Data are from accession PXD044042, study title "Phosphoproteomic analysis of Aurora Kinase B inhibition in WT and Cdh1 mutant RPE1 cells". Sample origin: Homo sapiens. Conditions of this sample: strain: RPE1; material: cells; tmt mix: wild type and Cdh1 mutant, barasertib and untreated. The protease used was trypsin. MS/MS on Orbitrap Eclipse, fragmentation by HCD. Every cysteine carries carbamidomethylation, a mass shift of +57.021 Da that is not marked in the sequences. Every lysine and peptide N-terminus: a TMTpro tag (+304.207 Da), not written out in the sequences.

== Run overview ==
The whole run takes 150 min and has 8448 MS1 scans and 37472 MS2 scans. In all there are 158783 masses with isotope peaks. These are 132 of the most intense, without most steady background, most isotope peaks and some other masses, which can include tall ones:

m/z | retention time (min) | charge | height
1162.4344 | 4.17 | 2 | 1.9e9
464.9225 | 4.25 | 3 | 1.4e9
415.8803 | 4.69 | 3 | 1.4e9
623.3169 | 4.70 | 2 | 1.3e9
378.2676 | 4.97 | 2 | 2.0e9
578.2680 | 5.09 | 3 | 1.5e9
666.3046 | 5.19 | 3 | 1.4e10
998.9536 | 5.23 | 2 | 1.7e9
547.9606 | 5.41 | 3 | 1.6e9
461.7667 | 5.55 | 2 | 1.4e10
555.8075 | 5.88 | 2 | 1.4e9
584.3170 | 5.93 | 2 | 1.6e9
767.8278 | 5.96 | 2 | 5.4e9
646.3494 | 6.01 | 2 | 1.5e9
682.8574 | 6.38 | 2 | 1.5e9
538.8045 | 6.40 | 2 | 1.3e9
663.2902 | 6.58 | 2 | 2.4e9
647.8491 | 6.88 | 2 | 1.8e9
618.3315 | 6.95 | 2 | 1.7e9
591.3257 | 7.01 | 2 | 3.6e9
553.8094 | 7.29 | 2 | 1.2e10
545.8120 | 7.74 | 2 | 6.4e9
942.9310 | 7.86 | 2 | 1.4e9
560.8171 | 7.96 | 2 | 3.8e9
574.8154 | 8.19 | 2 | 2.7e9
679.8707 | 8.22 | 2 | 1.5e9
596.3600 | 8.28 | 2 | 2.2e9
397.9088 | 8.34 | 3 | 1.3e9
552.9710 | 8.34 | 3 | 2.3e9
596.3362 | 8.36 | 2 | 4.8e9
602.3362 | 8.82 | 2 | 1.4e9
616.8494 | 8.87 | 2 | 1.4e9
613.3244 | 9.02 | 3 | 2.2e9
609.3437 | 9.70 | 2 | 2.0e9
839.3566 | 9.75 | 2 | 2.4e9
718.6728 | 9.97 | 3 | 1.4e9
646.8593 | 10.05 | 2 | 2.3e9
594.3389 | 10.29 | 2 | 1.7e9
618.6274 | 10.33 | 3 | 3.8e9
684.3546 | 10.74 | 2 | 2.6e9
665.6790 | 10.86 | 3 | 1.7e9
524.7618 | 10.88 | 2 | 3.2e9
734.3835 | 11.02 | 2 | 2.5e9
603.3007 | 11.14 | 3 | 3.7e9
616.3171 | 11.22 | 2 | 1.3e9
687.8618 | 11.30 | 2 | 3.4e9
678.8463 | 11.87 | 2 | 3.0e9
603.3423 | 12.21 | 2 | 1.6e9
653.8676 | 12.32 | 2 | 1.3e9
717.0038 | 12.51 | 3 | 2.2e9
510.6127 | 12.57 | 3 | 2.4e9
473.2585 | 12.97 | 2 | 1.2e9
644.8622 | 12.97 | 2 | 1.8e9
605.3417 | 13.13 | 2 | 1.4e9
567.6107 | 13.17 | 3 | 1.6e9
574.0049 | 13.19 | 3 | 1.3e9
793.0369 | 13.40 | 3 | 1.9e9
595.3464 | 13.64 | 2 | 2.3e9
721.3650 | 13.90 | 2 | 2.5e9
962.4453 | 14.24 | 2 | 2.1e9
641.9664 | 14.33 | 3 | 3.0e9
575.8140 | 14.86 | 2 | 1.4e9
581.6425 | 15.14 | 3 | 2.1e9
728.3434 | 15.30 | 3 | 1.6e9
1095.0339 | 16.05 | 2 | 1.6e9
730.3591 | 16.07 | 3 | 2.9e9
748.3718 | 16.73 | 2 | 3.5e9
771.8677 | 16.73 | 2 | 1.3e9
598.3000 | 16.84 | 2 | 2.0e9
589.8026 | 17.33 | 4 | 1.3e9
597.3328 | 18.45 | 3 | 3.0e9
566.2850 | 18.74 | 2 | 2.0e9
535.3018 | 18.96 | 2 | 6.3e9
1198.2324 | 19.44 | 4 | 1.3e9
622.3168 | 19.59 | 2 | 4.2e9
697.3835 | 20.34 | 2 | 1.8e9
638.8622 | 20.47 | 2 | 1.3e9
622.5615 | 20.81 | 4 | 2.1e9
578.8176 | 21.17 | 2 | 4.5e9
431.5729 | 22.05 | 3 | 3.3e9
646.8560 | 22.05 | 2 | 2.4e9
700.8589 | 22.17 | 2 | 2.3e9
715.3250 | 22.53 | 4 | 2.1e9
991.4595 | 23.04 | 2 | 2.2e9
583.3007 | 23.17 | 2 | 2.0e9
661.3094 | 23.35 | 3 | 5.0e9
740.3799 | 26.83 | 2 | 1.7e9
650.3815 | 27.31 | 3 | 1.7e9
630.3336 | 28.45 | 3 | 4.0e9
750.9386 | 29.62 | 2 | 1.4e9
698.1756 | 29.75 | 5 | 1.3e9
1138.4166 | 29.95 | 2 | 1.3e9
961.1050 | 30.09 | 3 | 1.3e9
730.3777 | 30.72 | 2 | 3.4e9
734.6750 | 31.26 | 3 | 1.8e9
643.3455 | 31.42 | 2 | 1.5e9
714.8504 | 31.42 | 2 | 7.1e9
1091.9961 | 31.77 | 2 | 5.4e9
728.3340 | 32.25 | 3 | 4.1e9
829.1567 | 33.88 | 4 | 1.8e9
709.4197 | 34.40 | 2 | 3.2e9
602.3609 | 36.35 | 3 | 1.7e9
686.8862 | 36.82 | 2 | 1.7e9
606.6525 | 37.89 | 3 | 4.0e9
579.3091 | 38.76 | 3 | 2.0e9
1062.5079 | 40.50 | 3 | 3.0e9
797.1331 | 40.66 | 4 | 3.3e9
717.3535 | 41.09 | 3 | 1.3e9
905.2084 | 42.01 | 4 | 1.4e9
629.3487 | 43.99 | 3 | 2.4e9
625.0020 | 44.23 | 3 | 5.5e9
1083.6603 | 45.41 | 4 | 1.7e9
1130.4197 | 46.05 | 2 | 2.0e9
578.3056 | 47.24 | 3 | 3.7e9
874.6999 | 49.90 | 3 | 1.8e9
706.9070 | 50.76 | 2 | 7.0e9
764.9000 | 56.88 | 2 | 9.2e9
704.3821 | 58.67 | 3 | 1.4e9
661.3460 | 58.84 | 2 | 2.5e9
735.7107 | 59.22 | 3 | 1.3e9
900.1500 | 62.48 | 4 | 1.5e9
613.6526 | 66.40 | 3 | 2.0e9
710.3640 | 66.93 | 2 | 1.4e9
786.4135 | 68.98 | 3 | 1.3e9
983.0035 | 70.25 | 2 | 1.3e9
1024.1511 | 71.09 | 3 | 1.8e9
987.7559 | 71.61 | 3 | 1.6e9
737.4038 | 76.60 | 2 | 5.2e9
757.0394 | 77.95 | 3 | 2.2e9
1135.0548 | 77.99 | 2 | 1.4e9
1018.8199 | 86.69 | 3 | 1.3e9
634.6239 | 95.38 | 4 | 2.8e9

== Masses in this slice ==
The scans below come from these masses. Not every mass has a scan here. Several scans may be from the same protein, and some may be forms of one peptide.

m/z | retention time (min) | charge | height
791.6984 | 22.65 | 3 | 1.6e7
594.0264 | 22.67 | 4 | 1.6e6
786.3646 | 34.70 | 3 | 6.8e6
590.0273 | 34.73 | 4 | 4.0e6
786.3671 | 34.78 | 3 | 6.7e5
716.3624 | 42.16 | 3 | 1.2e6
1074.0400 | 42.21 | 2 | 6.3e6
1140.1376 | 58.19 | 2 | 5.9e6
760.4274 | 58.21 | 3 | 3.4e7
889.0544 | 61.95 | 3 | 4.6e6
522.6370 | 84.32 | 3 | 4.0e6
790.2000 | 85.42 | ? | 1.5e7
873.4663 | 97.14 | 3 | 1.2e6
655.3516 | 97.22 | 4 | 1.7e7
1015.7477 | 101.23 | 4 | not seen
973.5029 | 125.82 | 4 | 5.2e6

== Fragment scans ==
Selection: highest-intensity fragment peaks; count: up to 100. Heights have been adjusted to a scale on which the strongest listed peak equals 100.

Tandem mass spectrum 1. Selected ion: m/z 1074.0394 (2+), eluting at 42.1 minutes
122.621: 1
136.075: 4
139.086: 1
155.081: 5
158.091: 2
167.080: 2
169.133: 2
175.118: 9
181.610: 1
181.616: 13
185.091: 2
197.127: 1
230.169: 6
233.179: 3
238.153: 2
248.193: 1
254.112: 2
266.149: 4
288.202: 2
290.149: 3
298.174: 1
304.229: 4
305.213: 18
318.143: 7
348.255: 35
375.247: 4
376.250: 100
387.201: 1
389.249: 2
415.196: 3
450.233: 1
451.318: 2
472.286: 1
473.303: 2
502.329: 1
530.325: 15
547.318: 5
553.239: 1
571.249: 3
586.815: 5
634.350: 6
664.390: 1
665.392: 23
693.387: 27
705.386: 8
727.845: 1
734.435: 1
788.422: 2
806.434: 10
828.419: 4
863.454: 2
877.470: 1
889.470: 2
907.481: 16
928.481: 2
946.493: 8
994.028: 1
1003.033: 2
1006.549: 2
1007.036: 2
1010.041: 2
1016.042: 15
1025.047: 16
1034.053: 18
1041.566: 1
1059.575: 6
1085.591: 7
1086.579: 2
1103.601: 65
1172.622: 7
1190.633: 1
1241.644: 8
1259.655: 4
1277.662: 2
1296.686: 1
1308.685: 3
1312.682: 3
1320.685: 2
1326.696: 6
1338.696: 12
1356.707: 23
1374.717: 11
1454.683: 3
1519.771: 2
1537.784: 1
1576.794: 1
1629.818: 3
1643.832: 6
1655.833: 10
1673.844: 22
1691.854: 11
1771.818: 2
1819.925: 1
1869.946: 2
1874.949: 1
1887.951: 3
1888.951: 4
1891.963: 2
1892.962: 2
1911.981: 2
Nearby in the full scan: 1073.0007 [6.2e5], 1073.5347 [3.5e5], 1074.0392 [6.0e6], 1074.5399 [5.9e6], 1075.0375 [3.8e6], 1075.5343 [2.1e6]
Explained peaks: b1 376.250, y11 1103.601, a1 348.255, b4 693.387, y14-H3PO4 1356.707, a4 665.392, y17-H3PO4 1673.844, cleaved tag 305.213, y9 907.481, p-H3PO4^2+ 1025.047, b3 530.325, y8 806.434, y1 175.118, y7 705.386, b7-H3PO4 946.493, y11-H2O 1085.591, int(PGY) 318.143, y12-H3PO4 1172.622, y6 634.350, int(PG) 155.081, y5 547.318, y12-H3PO4^2+ 586.815, immonium Y 136.075, y13-H3PO4 1259.655, y14 1454.683, int(PGYP) 415.196, y10 1006.549, y3 389.249, y15-H3PO4 1519.771, y9-H2O 889.470, y11-NH3 1086.579, y2 288.202, b2 473.303, int(PS-H2O) 167.080, y1-NH3 158.091, y8-H2O 788.422, int(PV-CO) 169.133, int(PS) 185.091, y17 1771.818, y14^2+ 727.845, int(PVT) 298.174, y16-H3PO4 1576.794, int(PV) 197.127, a3 502.329, y4-H2O 472.286, b6 877.470
ID: APGYPSS[+79.9663]PVTTASGTTLR
Conf.: 0.98
Source protein: Chromodomain-helicase-DNA-binding protein 8 (CHD8, Q9HCK8)

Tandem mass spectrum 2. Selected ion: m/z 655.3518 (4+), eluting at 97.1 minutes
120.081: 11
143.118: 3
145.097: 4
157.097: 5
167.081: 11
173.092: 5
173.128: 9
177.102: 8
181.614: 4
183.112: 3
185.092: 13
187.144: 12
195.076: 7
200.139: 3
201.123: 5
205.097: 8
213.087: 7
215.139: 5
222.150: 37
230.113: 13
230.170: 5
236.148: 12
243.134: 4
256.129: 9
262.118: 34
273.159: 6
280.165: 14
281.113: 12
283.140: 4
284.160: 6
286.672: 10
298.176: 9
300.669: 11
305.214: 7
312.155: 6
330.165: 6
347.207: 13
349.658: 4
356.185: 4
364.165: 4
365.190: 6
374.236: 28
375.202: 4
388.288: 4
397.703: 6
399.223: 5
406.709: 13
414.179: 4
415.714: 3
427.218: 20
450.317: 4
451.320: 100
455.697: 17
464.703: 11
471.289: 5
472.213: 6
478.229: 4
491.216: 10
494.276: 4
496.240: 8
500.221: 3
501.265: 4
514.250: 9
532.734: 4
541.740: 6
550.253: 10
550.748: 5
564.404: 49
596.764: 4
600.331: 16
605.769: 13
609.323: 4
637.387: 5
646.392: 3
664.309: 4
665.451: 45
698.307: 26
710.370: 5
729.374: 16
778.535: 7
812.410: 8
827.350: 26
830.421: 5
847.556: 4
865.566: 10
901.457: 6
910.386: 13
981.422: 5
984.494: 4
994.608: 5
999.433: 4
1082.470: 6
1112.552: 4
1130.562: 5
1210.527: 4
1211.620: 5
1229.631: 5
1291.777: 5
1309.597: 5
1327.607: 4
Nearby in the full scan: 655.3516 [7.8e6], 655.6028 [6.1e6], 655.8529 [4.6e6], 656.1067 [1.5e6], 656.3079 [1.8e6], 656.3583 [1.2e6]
Explained peaks: y1 451.320, y2 564.404, y3 665.451, b3 698.307, b4 827.350, int(PSLE) 427.218, b4-H3PO4 729.374, b3-H3PO4 600.331, int(PSL-H2O) 280.165, b5-H2O 910.386, y5 865.566, int(PSL) 298.176, int(PSLES) 514.250, y4 778.535, cleaved tag 305.214, b1 472.213, int(SLE-H2O) 312.155, b6-H3PO4 901.457, b7-H2O 1082.470, int(SLE) 330.165, int(VPS) 284.160, y9 1291.777, b9-H2O 1309.597, b6-H2O 981.422, y6 994.608, b9-H3PO4 1229.631, b8-H3PO4 1130.562, b2-H3PO4 471.289, b5-H3PO4 830.421, y9-H2O^2+ 637.387, b9 1327.607, b8-H2O 1210.527, b6 999.433, y5-H2O 847.556, y9^2+ 646.392
ID: S[+79.9663]PEETATQVPSLESLTLK
Conf.: 0.99
Source protein: Chromodomain-helicase-DNA-binding protein 8 (CHD8, Q9HCK8)

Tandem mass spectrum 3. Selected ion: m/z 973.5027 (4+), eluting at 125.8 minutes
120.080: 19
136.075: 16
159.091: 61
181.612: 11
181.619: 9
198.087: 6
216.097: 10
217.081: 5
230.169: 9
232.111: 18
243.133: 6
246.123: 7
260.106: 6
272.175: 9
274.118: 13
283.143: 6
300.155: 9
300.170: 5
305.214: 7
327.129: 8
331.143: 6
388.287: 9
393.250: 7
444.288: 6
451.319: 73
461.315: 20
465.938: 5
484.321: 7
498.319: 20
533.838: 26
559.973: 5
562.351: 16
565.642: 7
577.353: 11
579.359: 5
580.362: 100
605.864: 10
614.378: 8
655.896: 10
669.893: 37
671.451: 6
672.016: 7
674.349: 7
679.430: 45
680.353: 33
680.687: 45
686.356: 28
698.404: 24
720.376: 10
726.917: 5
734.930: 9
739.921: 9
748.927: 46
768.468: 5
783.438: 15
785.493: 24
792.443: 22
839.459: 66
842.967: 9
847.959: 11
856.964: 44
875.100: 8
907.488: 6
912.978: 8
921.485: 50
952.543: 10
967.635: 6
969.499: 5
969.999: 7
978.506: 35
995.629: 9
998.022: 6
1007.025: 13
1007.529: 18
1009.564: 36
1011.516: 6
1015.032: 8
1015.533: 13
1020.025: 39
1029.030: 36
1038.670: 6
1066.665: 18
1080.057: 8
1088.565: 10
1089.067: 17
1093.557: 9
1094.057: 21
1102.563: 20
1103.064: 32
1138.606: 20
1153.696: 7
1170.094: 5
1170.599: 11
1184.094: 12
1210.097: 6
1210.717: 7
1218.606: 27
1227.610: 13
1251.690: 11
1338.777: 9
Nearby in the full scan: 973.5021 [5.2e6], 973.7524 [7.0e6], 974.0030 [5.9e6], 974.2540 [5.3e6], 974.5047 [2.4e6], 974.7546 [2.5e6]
Explained peaks: y2 580.362, y1 451.319, y4 839.459, immonium W 159.091, b15^2+ 921.485, b12^2+ 748.927, y3 679.430, b14^2+ 856.964, b17-H2O^2+ 1020.025, b10^2+ 669.893, b17^2+ 1029.030, y6 1009.564, b16^2+ 978.506, b18^2+ 13C 1103.064, b20-H2O^2+ 1218.606, b7^2+ 533.838, b4 785.493, b11^2+ 698.404, b13^2+ 792.443, b18-NH3^2+ 1094.057, b1 461.315, b6^2+ 498.319, b18^2+ 1102.563, y7 1138.606, immonium F 120.080, int(CV-CO) 232.111, b7 1066.665, immonium Y 136.075, y2-H2O 562.351, b13-H2O^2+ 783.438, b20^2+ 1227.610, int(SW) 274.118, b19^2+ 1184.094, y8 1251.690, b14-H2O^2+ 847.959, b8^2+ 577.353, int(NT) 216.097, y5 952.543, b9^2+ 605.864, int(LEG) 300.155, int(WL-CO) 272.175, b10 1338.777, b18-H2O^2+ 1093.557, b6 995.629, b12-H2O^2+ 739.921, b15-NH3^2+ 912.978, int(SW-CO) 246.123, b4^2+ 393.250, b16-NH3^2+ 969.999, cleaved tag 305.214, b8 1153.696, b9 1210.717, int(LE) 243.133, a6 967.635, int(GLC) 331.143, int(CV) 260.106, b3 671.451, a7 1038.670, int(NT-H2O) 198.087, b16-H2O^2+ 969.499, b4-NH3 768.468, int(WL) 300.170, int(SE) 217.081
ID: RPLNPLASGQGTSEENTFYSWLEGLCVEK
Conf.: 0.99
Source protein: ERO1-like protein alpha (ERO1A, Q96HE7)

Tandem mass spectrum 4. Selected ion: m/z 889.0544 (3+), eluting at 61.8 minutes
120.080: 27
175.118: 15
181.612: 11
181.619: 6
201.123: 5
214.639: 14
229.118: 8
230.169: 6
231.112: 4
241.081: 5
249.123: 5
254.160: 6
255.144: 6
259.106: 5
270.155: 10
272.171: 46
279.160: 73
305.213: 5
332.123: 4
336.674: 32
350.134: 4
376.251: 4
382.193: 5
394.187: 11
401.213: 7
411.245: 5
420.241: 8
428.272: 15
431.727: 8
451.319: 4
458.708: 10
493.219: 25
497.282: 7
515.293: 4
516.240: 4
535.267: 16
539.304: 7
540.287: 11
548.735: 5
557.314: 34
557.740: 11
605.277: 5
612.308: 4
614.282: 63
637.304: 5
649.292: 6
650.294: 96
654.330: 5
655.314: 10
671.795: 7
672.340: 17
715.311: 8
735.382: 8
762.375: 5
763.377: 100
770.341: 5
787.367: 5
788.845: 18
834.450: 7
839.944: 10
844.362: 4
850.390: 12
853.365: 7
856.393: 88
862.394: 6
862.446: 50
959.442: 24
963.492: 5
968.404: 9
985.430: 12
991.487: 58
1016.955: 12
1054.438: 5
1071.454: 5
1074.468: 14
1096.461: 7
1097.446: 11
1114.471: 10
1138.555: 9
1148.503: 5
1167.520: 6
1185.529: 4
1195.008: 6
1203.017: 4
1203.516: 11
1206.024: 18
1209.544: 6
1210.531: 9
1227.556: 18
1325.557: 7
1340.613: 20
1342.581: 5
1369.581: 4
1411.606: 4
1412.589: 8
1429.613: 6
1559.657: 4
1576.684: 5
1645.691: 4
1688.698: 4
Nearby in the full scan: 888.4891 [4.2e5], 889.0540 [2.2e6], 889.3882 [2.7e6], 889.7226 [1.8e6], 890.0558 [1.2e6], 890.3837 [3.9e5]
Explained peaks: b4 763.377, b3 650.294, p-H3PO4^3+ 856.393, y4^2+ 279.160, y10-H3PO4^2+ 614.282, b6 991.487, b5 862.446, y2 272.171, y4 557.314, y5^2+ 336.674, immonium F 120.080, y8-H3PO4^2+ 493.219, y16-H3PO4^2+ 959.442, b9 1340.613, y13-H3PO4^2+ 788.845, y10-H3PO4 1227.556, y5 672.340, b2 535.267, y1 175.118, y3 428.272, y3^2+ 214.639, y18-H3PO4^2+ 1074.468, y8-H3PO4 985.430, y17-H3PO4^2+ 1016.955, y4-NH3 540.287, y9-H3PO4^2+ 557.740, y6^2+ 394.187, y7^2+ 458.708, y9-H3PO4 1114.471, y4-H2O^2+ 270.155, y5-NH3 655.314, b7 1138.555, int(DL) 229.118, b1 420.241, y12-H3PO4^2+ 715.311, a4 735.382, y14-H3PO4^2+ 853.365, y4-H2O 539.304, a5 834.450, y11-H3PO4^2+ 671.795, y2-NH3 255.144, y2-H2O 254.160, y12-H3PO4 1429.613, cleaved tag 305.213, y6-NH3 770.341, a6 963.492, y3-NH3 411.245, b17-H3PO4^2+ 1148.503, int(DL-CO) 201.123, y11-H3PO4 1342.581, y13-H3PO4 1576.684, y6 787.367, y5-H2O 654.330, int(FSD-H2O) 332.123, int(FSD) 350.134
ID: DDDLVEFSDLES[+79.9663]EDDERPR
Conf.: 0.99
Source protein: Chromodomain-helicase-DNA-binding protein 8 (CHD8, Q9HCK8)

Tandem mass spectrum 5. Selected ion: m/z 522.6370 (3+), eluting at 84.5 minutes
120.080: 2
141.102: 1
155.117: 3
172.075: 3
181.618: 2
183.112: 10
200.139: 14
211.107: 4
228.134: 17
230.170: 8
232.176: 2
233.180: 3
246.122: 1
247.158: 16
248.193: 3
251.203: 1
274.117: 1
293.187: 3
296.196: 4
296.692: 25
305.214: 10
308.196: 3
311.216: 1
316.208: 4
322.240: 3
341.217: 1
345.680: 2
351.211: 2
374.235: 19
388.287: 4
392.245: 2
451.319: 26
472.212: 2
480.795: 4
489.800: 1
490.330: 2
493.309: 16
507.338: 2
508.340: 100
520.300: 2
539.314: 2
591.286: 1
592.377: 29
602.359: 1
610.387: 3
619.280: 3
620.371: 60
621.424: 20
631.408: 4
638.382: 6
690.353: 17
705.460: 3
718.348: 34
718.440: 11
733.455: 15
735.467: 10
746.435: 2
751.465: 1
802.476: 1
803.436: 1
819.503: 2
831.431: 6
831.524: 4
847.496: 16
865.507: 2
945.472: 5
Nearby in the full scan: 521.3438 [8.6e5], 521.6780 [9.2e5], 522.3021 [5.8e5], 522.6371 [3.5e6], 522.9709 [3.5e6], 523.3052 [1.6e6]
Explained peaks: y2 508.340, b3-H3PO4 620.371, b3 718.348, y1 451.319, y3 621.424, a3 690.353, int(LN) 228.134, b5-H3PO4 847.496, b4-H3PO4 733.455, int(LN-CO) 200.139, y4-NH3 718.440, cleaved tag 305.214, y4 735.467, b4 831.431, b5 945.472, y5-NH3 831.524, b2 619.280, immonium F 120.080, b1 472.212, y2-H2O 490.330, a4 803.436, a2 591.286, y3^2+ 311.216, int(LNL) 341.217
ID: S[+79.9663]FVLNLGK
Conf.: 0.99
Source protein: Galectin-1 (LGALS1, P09382)

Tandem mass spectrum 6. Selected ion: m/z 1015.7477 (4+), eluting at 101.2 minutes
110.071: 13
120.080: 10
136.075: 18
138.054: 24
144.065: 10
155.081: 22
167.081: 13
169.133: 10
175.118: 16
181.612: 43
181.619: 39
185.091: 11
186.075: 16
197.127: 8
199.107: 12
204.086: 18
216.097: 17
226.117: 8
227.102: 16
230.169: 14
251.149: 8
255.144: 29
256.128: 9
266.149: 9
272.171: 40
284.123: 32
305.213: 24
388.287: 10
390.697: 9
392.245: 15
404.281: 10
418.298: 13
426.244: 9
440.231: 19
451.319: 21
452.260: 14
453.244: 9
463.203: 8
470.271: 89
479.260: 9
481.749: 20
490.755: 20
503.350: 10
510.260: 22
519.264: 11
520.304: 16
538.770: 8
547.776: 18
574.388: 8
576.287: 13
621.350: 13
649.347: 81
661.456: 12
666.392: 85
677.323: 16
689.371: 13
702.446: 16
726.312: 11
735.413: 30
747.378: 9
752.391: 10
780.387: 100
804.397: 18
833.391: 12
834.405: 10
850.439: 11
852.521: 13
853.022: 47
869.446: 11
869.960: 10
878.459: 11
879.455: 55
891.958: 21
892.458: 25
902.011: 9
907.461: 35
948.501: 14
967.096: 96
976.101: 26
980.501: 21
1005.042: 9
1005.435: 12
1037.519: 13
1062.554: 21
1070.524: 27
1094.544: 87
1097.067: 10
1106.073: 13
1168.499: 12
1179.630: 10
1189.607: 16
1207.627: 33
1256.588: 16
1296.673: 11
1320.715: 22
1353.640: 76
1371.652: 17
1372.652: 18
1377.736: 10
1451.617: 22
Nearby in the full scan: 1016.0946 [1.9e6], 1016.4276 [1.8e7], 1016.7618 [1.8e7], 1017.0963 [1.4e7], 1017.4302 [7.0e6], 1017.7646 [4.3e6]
Explained peaks: b4 780.387, y4 470.271, b8 1094.544, y6 666.392, b3 649.347, y13-H3PO4 1353.640, b5 879.455, y2 272.171, y9-H3PO4 907.461, b9 1207.627, int(PGE) 284.123, y7-H3PO4 735.413, y2-NH3 255.144, y10-H3PO4 1070.524, b15^2+ 13C 892.458, cleaved tag 305.213, b10 1320.715, y13 1451.617, int(GP) 155.081, b18^2+ 1062.554, b6 980.501, b15^2+ 891.958, immonium Y 136.075, int(TGG) 216.097, y12-H3PO4 1256.588, y13-H3PO4^2+ 677.323, b9-H2O 1189.607, b2 520.304, y1 175.118, b1 392.245, y4-H2O 452.260, b16^2+ 948.501, int(SP-H2O) 167.081, b19^2+ 1106.073, a3 621.350, b7 1037.519, immonium H 110.071, int(TP) 199.107, y10 1168.499, y7 833.391, y9 1005.435, y13^2+ 726.312, int(SP) 185.091, b23-NH3^2+ 1296.673, int(PGNHL) 519.264, y8-H3PO4 850.439, a4 752.391, b19-H2O^2+ 1097.067, int(PV-CO) 169.133, b11 1377.736, a9 1179.630, int(HLLD) 479.260, y4-NH3 453.244, int(TPG) 256.128, b17^2+ 1005.042, int(HL) 251.149, int(PV) 197.127
ID: SQEMVTGGILGPGNHLLDSPSLTPGEYGDS[+79.9663]PVPTPR
Conf.: 0.99
Source protein: Chromodomain-helicase-DNA-binding protein 8 (CHD8, Q9HCK8)

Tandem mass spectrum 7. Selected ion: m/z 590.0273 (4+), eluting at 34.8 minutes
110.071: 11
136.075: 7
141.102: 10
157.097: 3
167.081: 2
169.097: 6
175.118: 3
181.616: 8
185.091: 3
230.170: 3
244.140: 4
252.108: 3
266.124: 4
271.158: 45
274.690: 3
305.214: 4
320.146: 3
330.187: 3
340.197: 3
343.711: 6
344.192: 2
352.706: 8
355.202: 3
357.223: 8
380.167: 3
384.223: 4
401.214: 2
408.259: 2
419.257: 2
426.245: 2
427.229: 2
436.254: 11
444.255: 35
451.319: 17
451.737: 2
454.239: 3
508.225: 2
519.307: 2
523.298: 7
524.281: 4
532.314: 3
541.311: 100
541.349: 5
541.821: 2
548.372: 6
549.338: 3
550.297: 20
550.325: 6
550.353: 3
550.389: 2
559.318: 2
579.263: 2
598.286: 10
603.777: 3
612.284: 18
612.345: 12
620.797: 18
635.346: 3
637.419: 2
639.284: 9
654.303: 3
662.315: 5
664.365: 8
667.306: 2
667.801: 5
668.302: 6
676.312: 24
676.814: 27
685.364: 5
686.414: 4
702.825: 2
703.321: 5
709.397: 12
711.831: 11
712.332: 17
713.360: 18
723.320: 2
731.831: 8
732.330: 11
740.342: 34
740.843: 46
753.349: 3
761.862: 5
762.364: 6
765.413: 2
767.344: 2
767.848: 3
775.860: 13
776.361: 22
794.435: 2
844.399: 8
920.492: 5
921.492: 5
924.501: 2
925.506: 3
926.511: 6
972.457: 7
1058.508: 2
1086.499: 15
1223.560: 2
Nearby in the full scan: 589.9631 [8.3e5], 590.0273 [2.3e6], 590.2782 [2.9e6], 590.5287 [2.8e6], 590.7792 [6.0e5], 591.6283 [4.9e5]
Explained peaks: y5-H3PO4 541.311, b10^2+ 13C 740.843, y5-H3PO4^2+ 271.158, y4-H3PO4 444.255, b10^2+ 740.342, b8^2+ 13C 676.814, b8^2+ 676.312, b11^2+ 13C 776.361, b2 550.297, b7^2+ 612.284, b3 713.360, b9^2+ 13C 712.332, b6 1086.499, b11^2+ 775.860, y7-H3PO4 709.397, y6-H3PO4 612.345, b10-NH3^2+ 13C 732.330, b1 436.254, immonium H 110.071, b9^2+ 711.831, int(AP-CO) 141.102, y5 639.284, y3-H3PO4 357.223, b4 844.399, b10-NH3^2+ 731.831, b5 972.457, immonium Y 136.075, int(AP) 169.097, b8-NH3^2+ 13C 668.302, b8-NH3^2+ 667.801, a3 685.364, b9-NH3^2+ 703.321, y2-H3PO4 244.140, int(HQ) 266.124, cleaved tag 305.214, y5^2+ 320.146, int(PS) 185.091, y7-H3PO4^2+ 355.202, y1 175.118, int(QNH) 380.167, b11-NH3^2+ 13C 767.848, int(PS-CO) 157.097, int(NH) 252.108, int(PS-H2O) 167.081, a6 1058.508, int(QNHQ) 508.225, b11-NH3^2+ 767.344, b7 1223.560, b8-H2O^2+ 667.306, b9-H2O^2+ 702.825, a1 408.259
ID: MNYMQNHQAGAPAPSLS[+79.9663]R
Conf.: 0.95
Source protein: Chromodomain-helicase-DNA-binding protein 8 (CHD8, Q9HCK8)

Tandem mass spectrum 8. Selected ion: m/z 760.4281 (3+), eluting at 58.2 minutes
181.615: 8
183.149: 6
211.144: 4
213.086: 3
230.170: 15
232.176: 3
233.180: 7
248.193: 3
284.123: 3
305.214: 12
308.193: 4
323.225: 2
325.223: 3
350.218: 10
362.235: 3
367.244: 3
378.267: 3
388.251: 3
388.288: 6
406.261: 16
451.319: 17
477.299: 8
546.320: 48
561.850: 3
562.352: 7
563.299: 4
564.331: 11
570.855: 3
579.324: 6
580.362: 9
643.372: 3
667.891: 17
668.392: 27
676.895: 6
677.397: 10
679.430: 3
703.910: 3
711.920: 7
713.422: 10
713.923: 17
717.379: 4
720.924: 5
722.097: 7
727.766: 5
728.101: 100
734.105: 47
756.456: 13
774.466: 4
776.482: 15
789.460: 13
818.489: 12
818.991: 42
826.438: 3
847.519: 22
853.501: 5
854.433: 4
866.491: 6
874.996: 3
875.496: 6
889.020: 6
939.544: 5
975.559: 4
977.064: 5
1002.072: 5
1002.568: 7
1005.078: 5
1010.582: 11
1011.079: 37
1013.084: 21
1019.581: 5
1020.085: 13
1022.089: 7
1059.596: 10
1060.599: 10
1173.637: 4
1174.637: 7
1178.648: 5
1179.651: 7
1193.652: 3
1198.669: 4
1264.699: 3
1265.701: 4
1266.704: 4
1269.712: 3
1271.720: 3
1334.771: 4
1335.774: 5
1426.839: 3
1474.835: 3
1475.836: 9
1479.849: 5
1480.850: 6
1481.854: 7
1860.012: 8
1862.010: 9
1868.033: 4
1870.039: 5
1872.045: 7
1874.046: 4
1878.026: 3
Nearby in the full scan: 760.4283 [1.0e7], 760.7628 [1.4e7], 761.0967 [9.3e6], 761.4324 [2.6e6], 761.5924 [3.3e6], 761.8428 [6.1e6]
Explained peaks: b3-H3PO4 546.320, b10-H3PO4^2+ 13C 668.392, y5 847.519, y1 451.319, y10^2+ 13C 713.923, b10-H3PO4^2+ 667.891, b1 406.261, y4 776.482, b5-H3PO4 756.456, y12^2+ 818.489, cleaved tag 305.214, y10^2+ 713.422, y7 13C 1060.599, y7 1059.596, y2 580.362, b2 477.299, y2-H2O 562.352, int(PLRPD) 579.324, p-H3PO4^3+ 727.766, b10-H3PO4 13C 1335.774, b6-H3PO4 853.501, y8-NH3 1198.669, b5 854.433, b10-H3PO4 1334.771, int(PLR) 367.244, a1 378.267, b8-H3PO4^2+ 561.850, a5 826.438, int(PDA) 284.123, y3 679.430, b4-H3PO4 643.372
ID: TAS[+79.9663]PLPLRPDAPVEK
Conf.: 0.99
Source protein: Chromodomain-helicase-DNA-binding protein 8 (CHD8, Q9HCK8)

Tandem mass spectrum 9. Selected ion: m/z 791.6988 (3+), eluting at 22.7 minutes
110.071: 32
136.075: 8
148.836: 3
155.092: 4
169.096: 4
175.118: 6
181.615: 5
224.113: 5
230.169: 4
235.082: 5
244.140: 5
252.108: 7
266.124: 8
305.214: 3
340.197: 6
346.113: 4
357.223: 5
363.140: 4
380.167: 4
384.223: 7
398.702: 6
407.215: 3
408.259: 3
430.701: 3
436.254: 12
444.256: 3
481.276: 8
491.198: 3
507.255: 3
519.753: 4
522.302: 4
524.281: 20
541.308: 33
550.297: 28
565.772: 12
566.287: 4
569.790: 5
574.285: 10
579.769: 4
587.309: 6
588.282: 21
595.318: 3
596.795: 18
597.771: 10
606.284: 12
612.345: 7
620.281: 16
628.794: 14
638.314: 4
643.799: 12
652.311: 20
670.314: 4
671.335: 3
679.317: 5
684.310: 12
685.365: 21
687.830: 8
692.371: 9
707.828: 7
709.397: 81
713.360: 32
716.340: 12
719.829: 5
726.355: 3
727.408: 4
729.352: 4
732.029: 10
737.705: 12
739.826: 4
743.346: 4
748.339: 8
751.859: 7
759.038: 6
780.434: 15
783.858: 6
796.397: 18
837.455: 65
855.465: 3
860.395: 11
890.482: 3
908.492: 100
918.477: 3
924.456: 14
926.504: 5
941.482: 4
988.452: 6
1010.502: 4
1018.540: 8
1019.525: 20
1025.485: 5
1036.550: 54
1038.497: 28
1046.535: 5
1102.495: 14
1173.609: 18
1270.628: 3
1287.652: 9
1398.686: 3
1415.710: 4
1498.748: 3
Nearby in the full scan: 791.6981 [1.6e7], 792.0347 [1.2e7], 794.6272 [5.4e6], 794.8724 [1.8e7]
Relative to scan 7, the neutral mass is about 15.99 Da heavier. The peaks in common include scan 7's b1, b2, b3 and y1. Shifted by that mass, divided by the ion's charge: scan 7's b4 to 860.395, b5 to 988.452, b6 to 1102.495, b7^2+ to 620.281, b8^2+ to 684.310.
Explained peaks: y10-H3PO4 908.492, y7-H3PO4 709.397, y9-H3PO4 837.455, y11-H3PO4 1036.550, y5-H3PO4 541.308, b3 713.360, immonium H 110.071, b2 550.297, b6-CH4SO 1038.497, a3 685.365, y12-H3PO4 1173.609, b4-CH4SO 796.397, b7^2+ 620.281, y8-H3PO4 780.434, b5-CH4SO 924.456, b6 1102.495, b8^2+ 684.310, b1 436.254, b4 860.395, y13-H3PO4 1287.652, b10^2+ 748.339, immonium Y 136.075, int(HQ) 266.124, y6-H3PO4 612.345, int(NH) 252.108, y12-H3PO4^2+ 587.309, p-H3PO4^3+ 759.038, b5 988.452, y1 175.118, b11^2+ 783.858, y3-H3PO4 357.223, int(NH-CO) 224.113, y2-H3PO4 244.140, b9^2+ 719.829, int(QNH) 380.167, b10-NH3^2+ 739.826, y14-H3PO4 1415.710, a2 522.302, int(AP) 169.096, cleaved tag 305.214, a1 408.259, y8-H2O^2+ 430.701, y4-H3PO4 444.256
ID: MNYM[+15.9949]QNHQAGAPAPSLS[+79.9663]R
Conf.: 0.95
Source protein: Chromodomain-helicase-DNA-binding protein 8 (CHD8, Q9HCK8)

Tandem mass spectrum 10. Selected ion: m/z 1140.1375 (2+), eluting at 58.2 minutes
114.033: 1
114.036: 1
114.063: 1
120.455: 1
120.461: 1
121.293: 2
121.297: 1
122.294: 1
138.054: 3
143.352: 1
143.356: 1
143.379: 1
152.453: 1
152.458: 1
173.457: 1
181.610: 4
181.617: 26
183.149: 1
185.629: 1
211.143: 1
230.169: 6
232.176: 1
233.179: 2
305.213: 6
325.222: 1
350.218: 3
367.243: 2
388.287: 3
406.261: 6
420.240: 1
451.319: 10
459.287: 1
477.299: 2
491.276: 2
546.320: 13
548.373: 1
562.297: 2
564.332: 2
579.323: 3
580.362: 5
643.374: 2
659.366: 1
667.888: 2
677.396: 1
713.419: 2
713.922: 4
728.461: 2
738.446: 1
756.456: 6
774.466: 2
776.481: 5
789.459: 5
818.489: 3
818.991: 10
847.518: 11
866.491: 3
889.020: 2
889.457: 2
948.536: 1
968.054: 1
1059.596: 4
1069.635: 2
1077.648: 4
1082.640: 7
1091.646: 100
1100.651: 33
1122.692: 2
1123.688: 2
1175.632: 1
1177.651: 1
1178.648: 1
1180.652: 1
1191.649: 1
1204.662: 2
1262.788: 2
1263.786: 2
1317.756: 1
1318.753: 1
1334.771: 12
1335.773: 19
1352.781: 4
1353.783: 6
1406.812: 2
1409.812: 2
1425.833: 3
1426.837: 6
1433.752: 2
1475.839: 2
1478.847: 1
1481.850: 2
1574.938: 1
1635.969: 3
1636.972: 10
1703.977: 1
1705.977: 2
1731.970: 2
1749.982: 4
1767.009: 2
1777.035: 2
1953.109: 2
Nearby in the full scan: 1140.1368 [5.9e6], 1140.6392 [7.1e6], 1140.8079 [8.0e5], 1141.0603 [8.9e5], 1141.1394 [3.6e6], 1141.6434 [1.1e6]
Same neutral mass as scan 8, at another charge and at about the same time. Recurring here: that scan's b2, y1, y2, y4, y5, y7, y10^2+ and y12^2+.
Explained peaks: b10-H3PO4 13C 1335.773, b3-H3PO4 546.320, b10-H3PO4 1334.771, y5 847.518, y1 451.319, cleaved tag 305.213, b5-H3PO4 756.456, b1 406.261, y4 776.481, y2 580.362, y7 1059.596, y12 1635.969, y10 1425.833, int(PLRPD) 579.323, y12^2+ 818.489, y10^2+ 713.419, b2 477.299, b8-H3PO4 13C 1123.688, b10-H3PO4^2+ 667.888, b4-H3PO4 643.374, int(PLR) 367.243, b8-H3PO4 1122.692, b9^2+ 659.366, b2-H2O 459.287
ID: TAS[+79.9663]PLPLRPDAPVEK
Conf.: 0.99
Source protein: Chromodomain-helicase-DNA-binding protein 8 (CHD8, Q9HCK8)

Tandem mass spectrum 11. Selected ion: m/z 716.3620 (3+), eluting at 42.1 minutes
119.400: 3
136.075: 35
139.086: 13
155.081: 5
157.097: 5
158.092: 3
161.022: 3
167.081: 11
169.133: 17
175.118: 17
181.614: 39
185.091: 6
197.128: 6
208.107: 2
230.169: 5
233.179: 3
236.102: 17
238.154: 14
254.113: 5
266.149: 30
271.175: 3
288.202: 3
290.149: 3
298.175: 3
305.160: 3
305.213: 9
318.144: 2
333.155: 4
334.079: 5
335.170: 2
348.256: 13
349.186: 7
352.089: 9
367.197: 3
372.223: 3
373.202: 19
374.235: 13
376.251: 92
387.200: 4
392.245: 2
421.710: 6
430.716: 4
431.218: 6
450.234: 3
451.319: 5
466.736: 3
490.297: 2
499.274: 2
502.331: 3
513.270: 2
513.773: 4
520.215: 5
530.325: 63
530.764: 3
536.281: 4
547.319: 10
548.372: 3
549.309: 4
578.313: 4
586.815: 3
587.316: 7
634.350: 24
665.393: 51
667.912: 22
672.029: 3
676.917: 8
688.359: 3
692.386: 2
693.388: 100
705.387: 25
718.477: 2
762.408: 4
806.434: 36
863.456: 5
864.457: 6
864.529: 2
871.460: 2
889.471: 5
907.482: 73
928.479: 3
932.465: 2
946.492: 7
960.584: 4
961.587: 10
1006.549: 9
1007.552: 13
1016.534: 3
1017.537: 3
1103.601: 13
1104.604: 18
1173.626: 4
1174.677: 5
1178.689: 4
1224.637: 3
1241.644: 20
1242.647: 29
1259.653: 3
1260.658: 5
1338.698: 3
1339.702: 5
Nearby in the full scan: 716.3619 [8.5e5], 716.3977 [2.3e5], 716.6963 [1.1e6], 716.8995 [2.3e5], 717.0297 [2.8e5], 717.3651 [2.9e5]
Same neutral mass as scan 1, in a different charge state and at about the same time. Shared peaks include that scan's y2, y5, y6, y7, y8, y9, y10 and y11.
Explained peaks: b4 693.388, b1 376.251, y9 907.482, b3 530.325, a4 665.393, y8 806.434, immonium Y 136.075, y7 705.387, y6 634.350, int(PV-CO) 169.133, y1 175.118, a1 348.256, y11 1103.601, int(PS-H2O) 167.081, y5 547.319, cleaved tag 305.213, int(PSS[+79.9663]) 352.089, y10 1006.549, b7-H3PO4 946.492, int(PS) 185.091, int(PV) 197.128, int(PS-CO) 157.097, y9-H2O 889.471, int(PG) 155.081, int(PSS[+79.9663]-H2O) 334.079, y12-H3PO4^2+ 586.815, a3 502.331, y3-NH3 372.223, y13-H3PO4 1259.653, int(PVT) 298.175, y2 288.202, y1-NH3 158.092, y2-NH3 271.175, y7-NH3 688.359, int(PGY) 318.144, y4 490.297
ID: APGYPSS[+79.9663]PVTTASGTTLR
Conf.: 0.90
Alternatives: APGYPS[+79.9663]SPVTTASGTTLR [0.05]
The peaks do not settle the modification site.
Source protein: Chromodomain-helicase-DNA-binding protein 8 (CHD8, Q9HCK8)

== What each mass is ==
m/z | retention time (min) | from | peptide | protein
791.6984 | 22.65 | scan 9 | MNYM[+15.9949]QNHQAGAPAPSLS[+79.9663]R | CHD8
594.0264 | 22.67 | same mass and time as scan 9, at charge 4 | MNYM[+15.9949]QNHQAGAPAPSLS[+79.9663]R | CHD8
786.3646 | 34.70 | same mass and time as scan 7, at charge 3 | MNYMQNHQAGAPAPSLS[+79.9663]R | CHD8
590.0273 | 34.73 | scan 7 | MNYMQNHQAGAPAPSLS[+79.9663]R | CHD8
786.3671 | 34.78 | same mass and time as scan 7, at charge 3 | MNYMQNHQAGAPAPSLS[+79.9663]R | CHD8
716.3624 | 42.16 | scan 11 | APGYPSS[+79.9663]PVTTASGTTLR (site uncertain) | CHD8
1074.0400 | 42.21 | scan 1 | APGYPSS[+79.9663]PVTTASGTTLR | CHD8
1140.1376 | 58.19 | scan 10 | TAS[+79.9663]PLPLRPDAPVEK | CHD8
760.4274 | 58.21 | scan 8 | TAS[+79.9663]PLPLRPDAPVEK | CHD8
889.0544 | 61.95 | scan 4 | DDDLVEFSDLES[+79.9663]EDDERPR | CHD8
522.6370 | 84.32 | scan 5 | S[+79.9663]FVLNLGK | LGALS1
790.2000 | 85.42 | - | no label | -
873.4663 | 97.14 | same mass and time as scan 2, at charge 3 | S[+79.9663]PEETATQVPSLESLTLK | CHD8
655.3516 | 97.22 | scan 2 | S[+79.9663]PEETATQVPSLESLTLK | CHD8
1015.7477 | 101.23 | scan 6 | SQEMVTGGILGPGNHLLDSPSLTPGEYGDS[+79.9663]PVPTPR | CHD8
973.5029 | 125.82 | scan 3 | RPLNPLASGQGTSEENTFYSWLEGLCVEK | ERO1A

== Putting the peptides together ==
- Scans 1, 2, 4, 6, 7, 8, 9, 10 and 11: 6 peptides of Chromodomain-helicase-DNA-binding protein 8 (CHD8, Q9HCK8). These scans cover residues 1413-1431, 1962-1979, 1993-2025, 2182-2217 and 2513-2530 of its 2581 residues.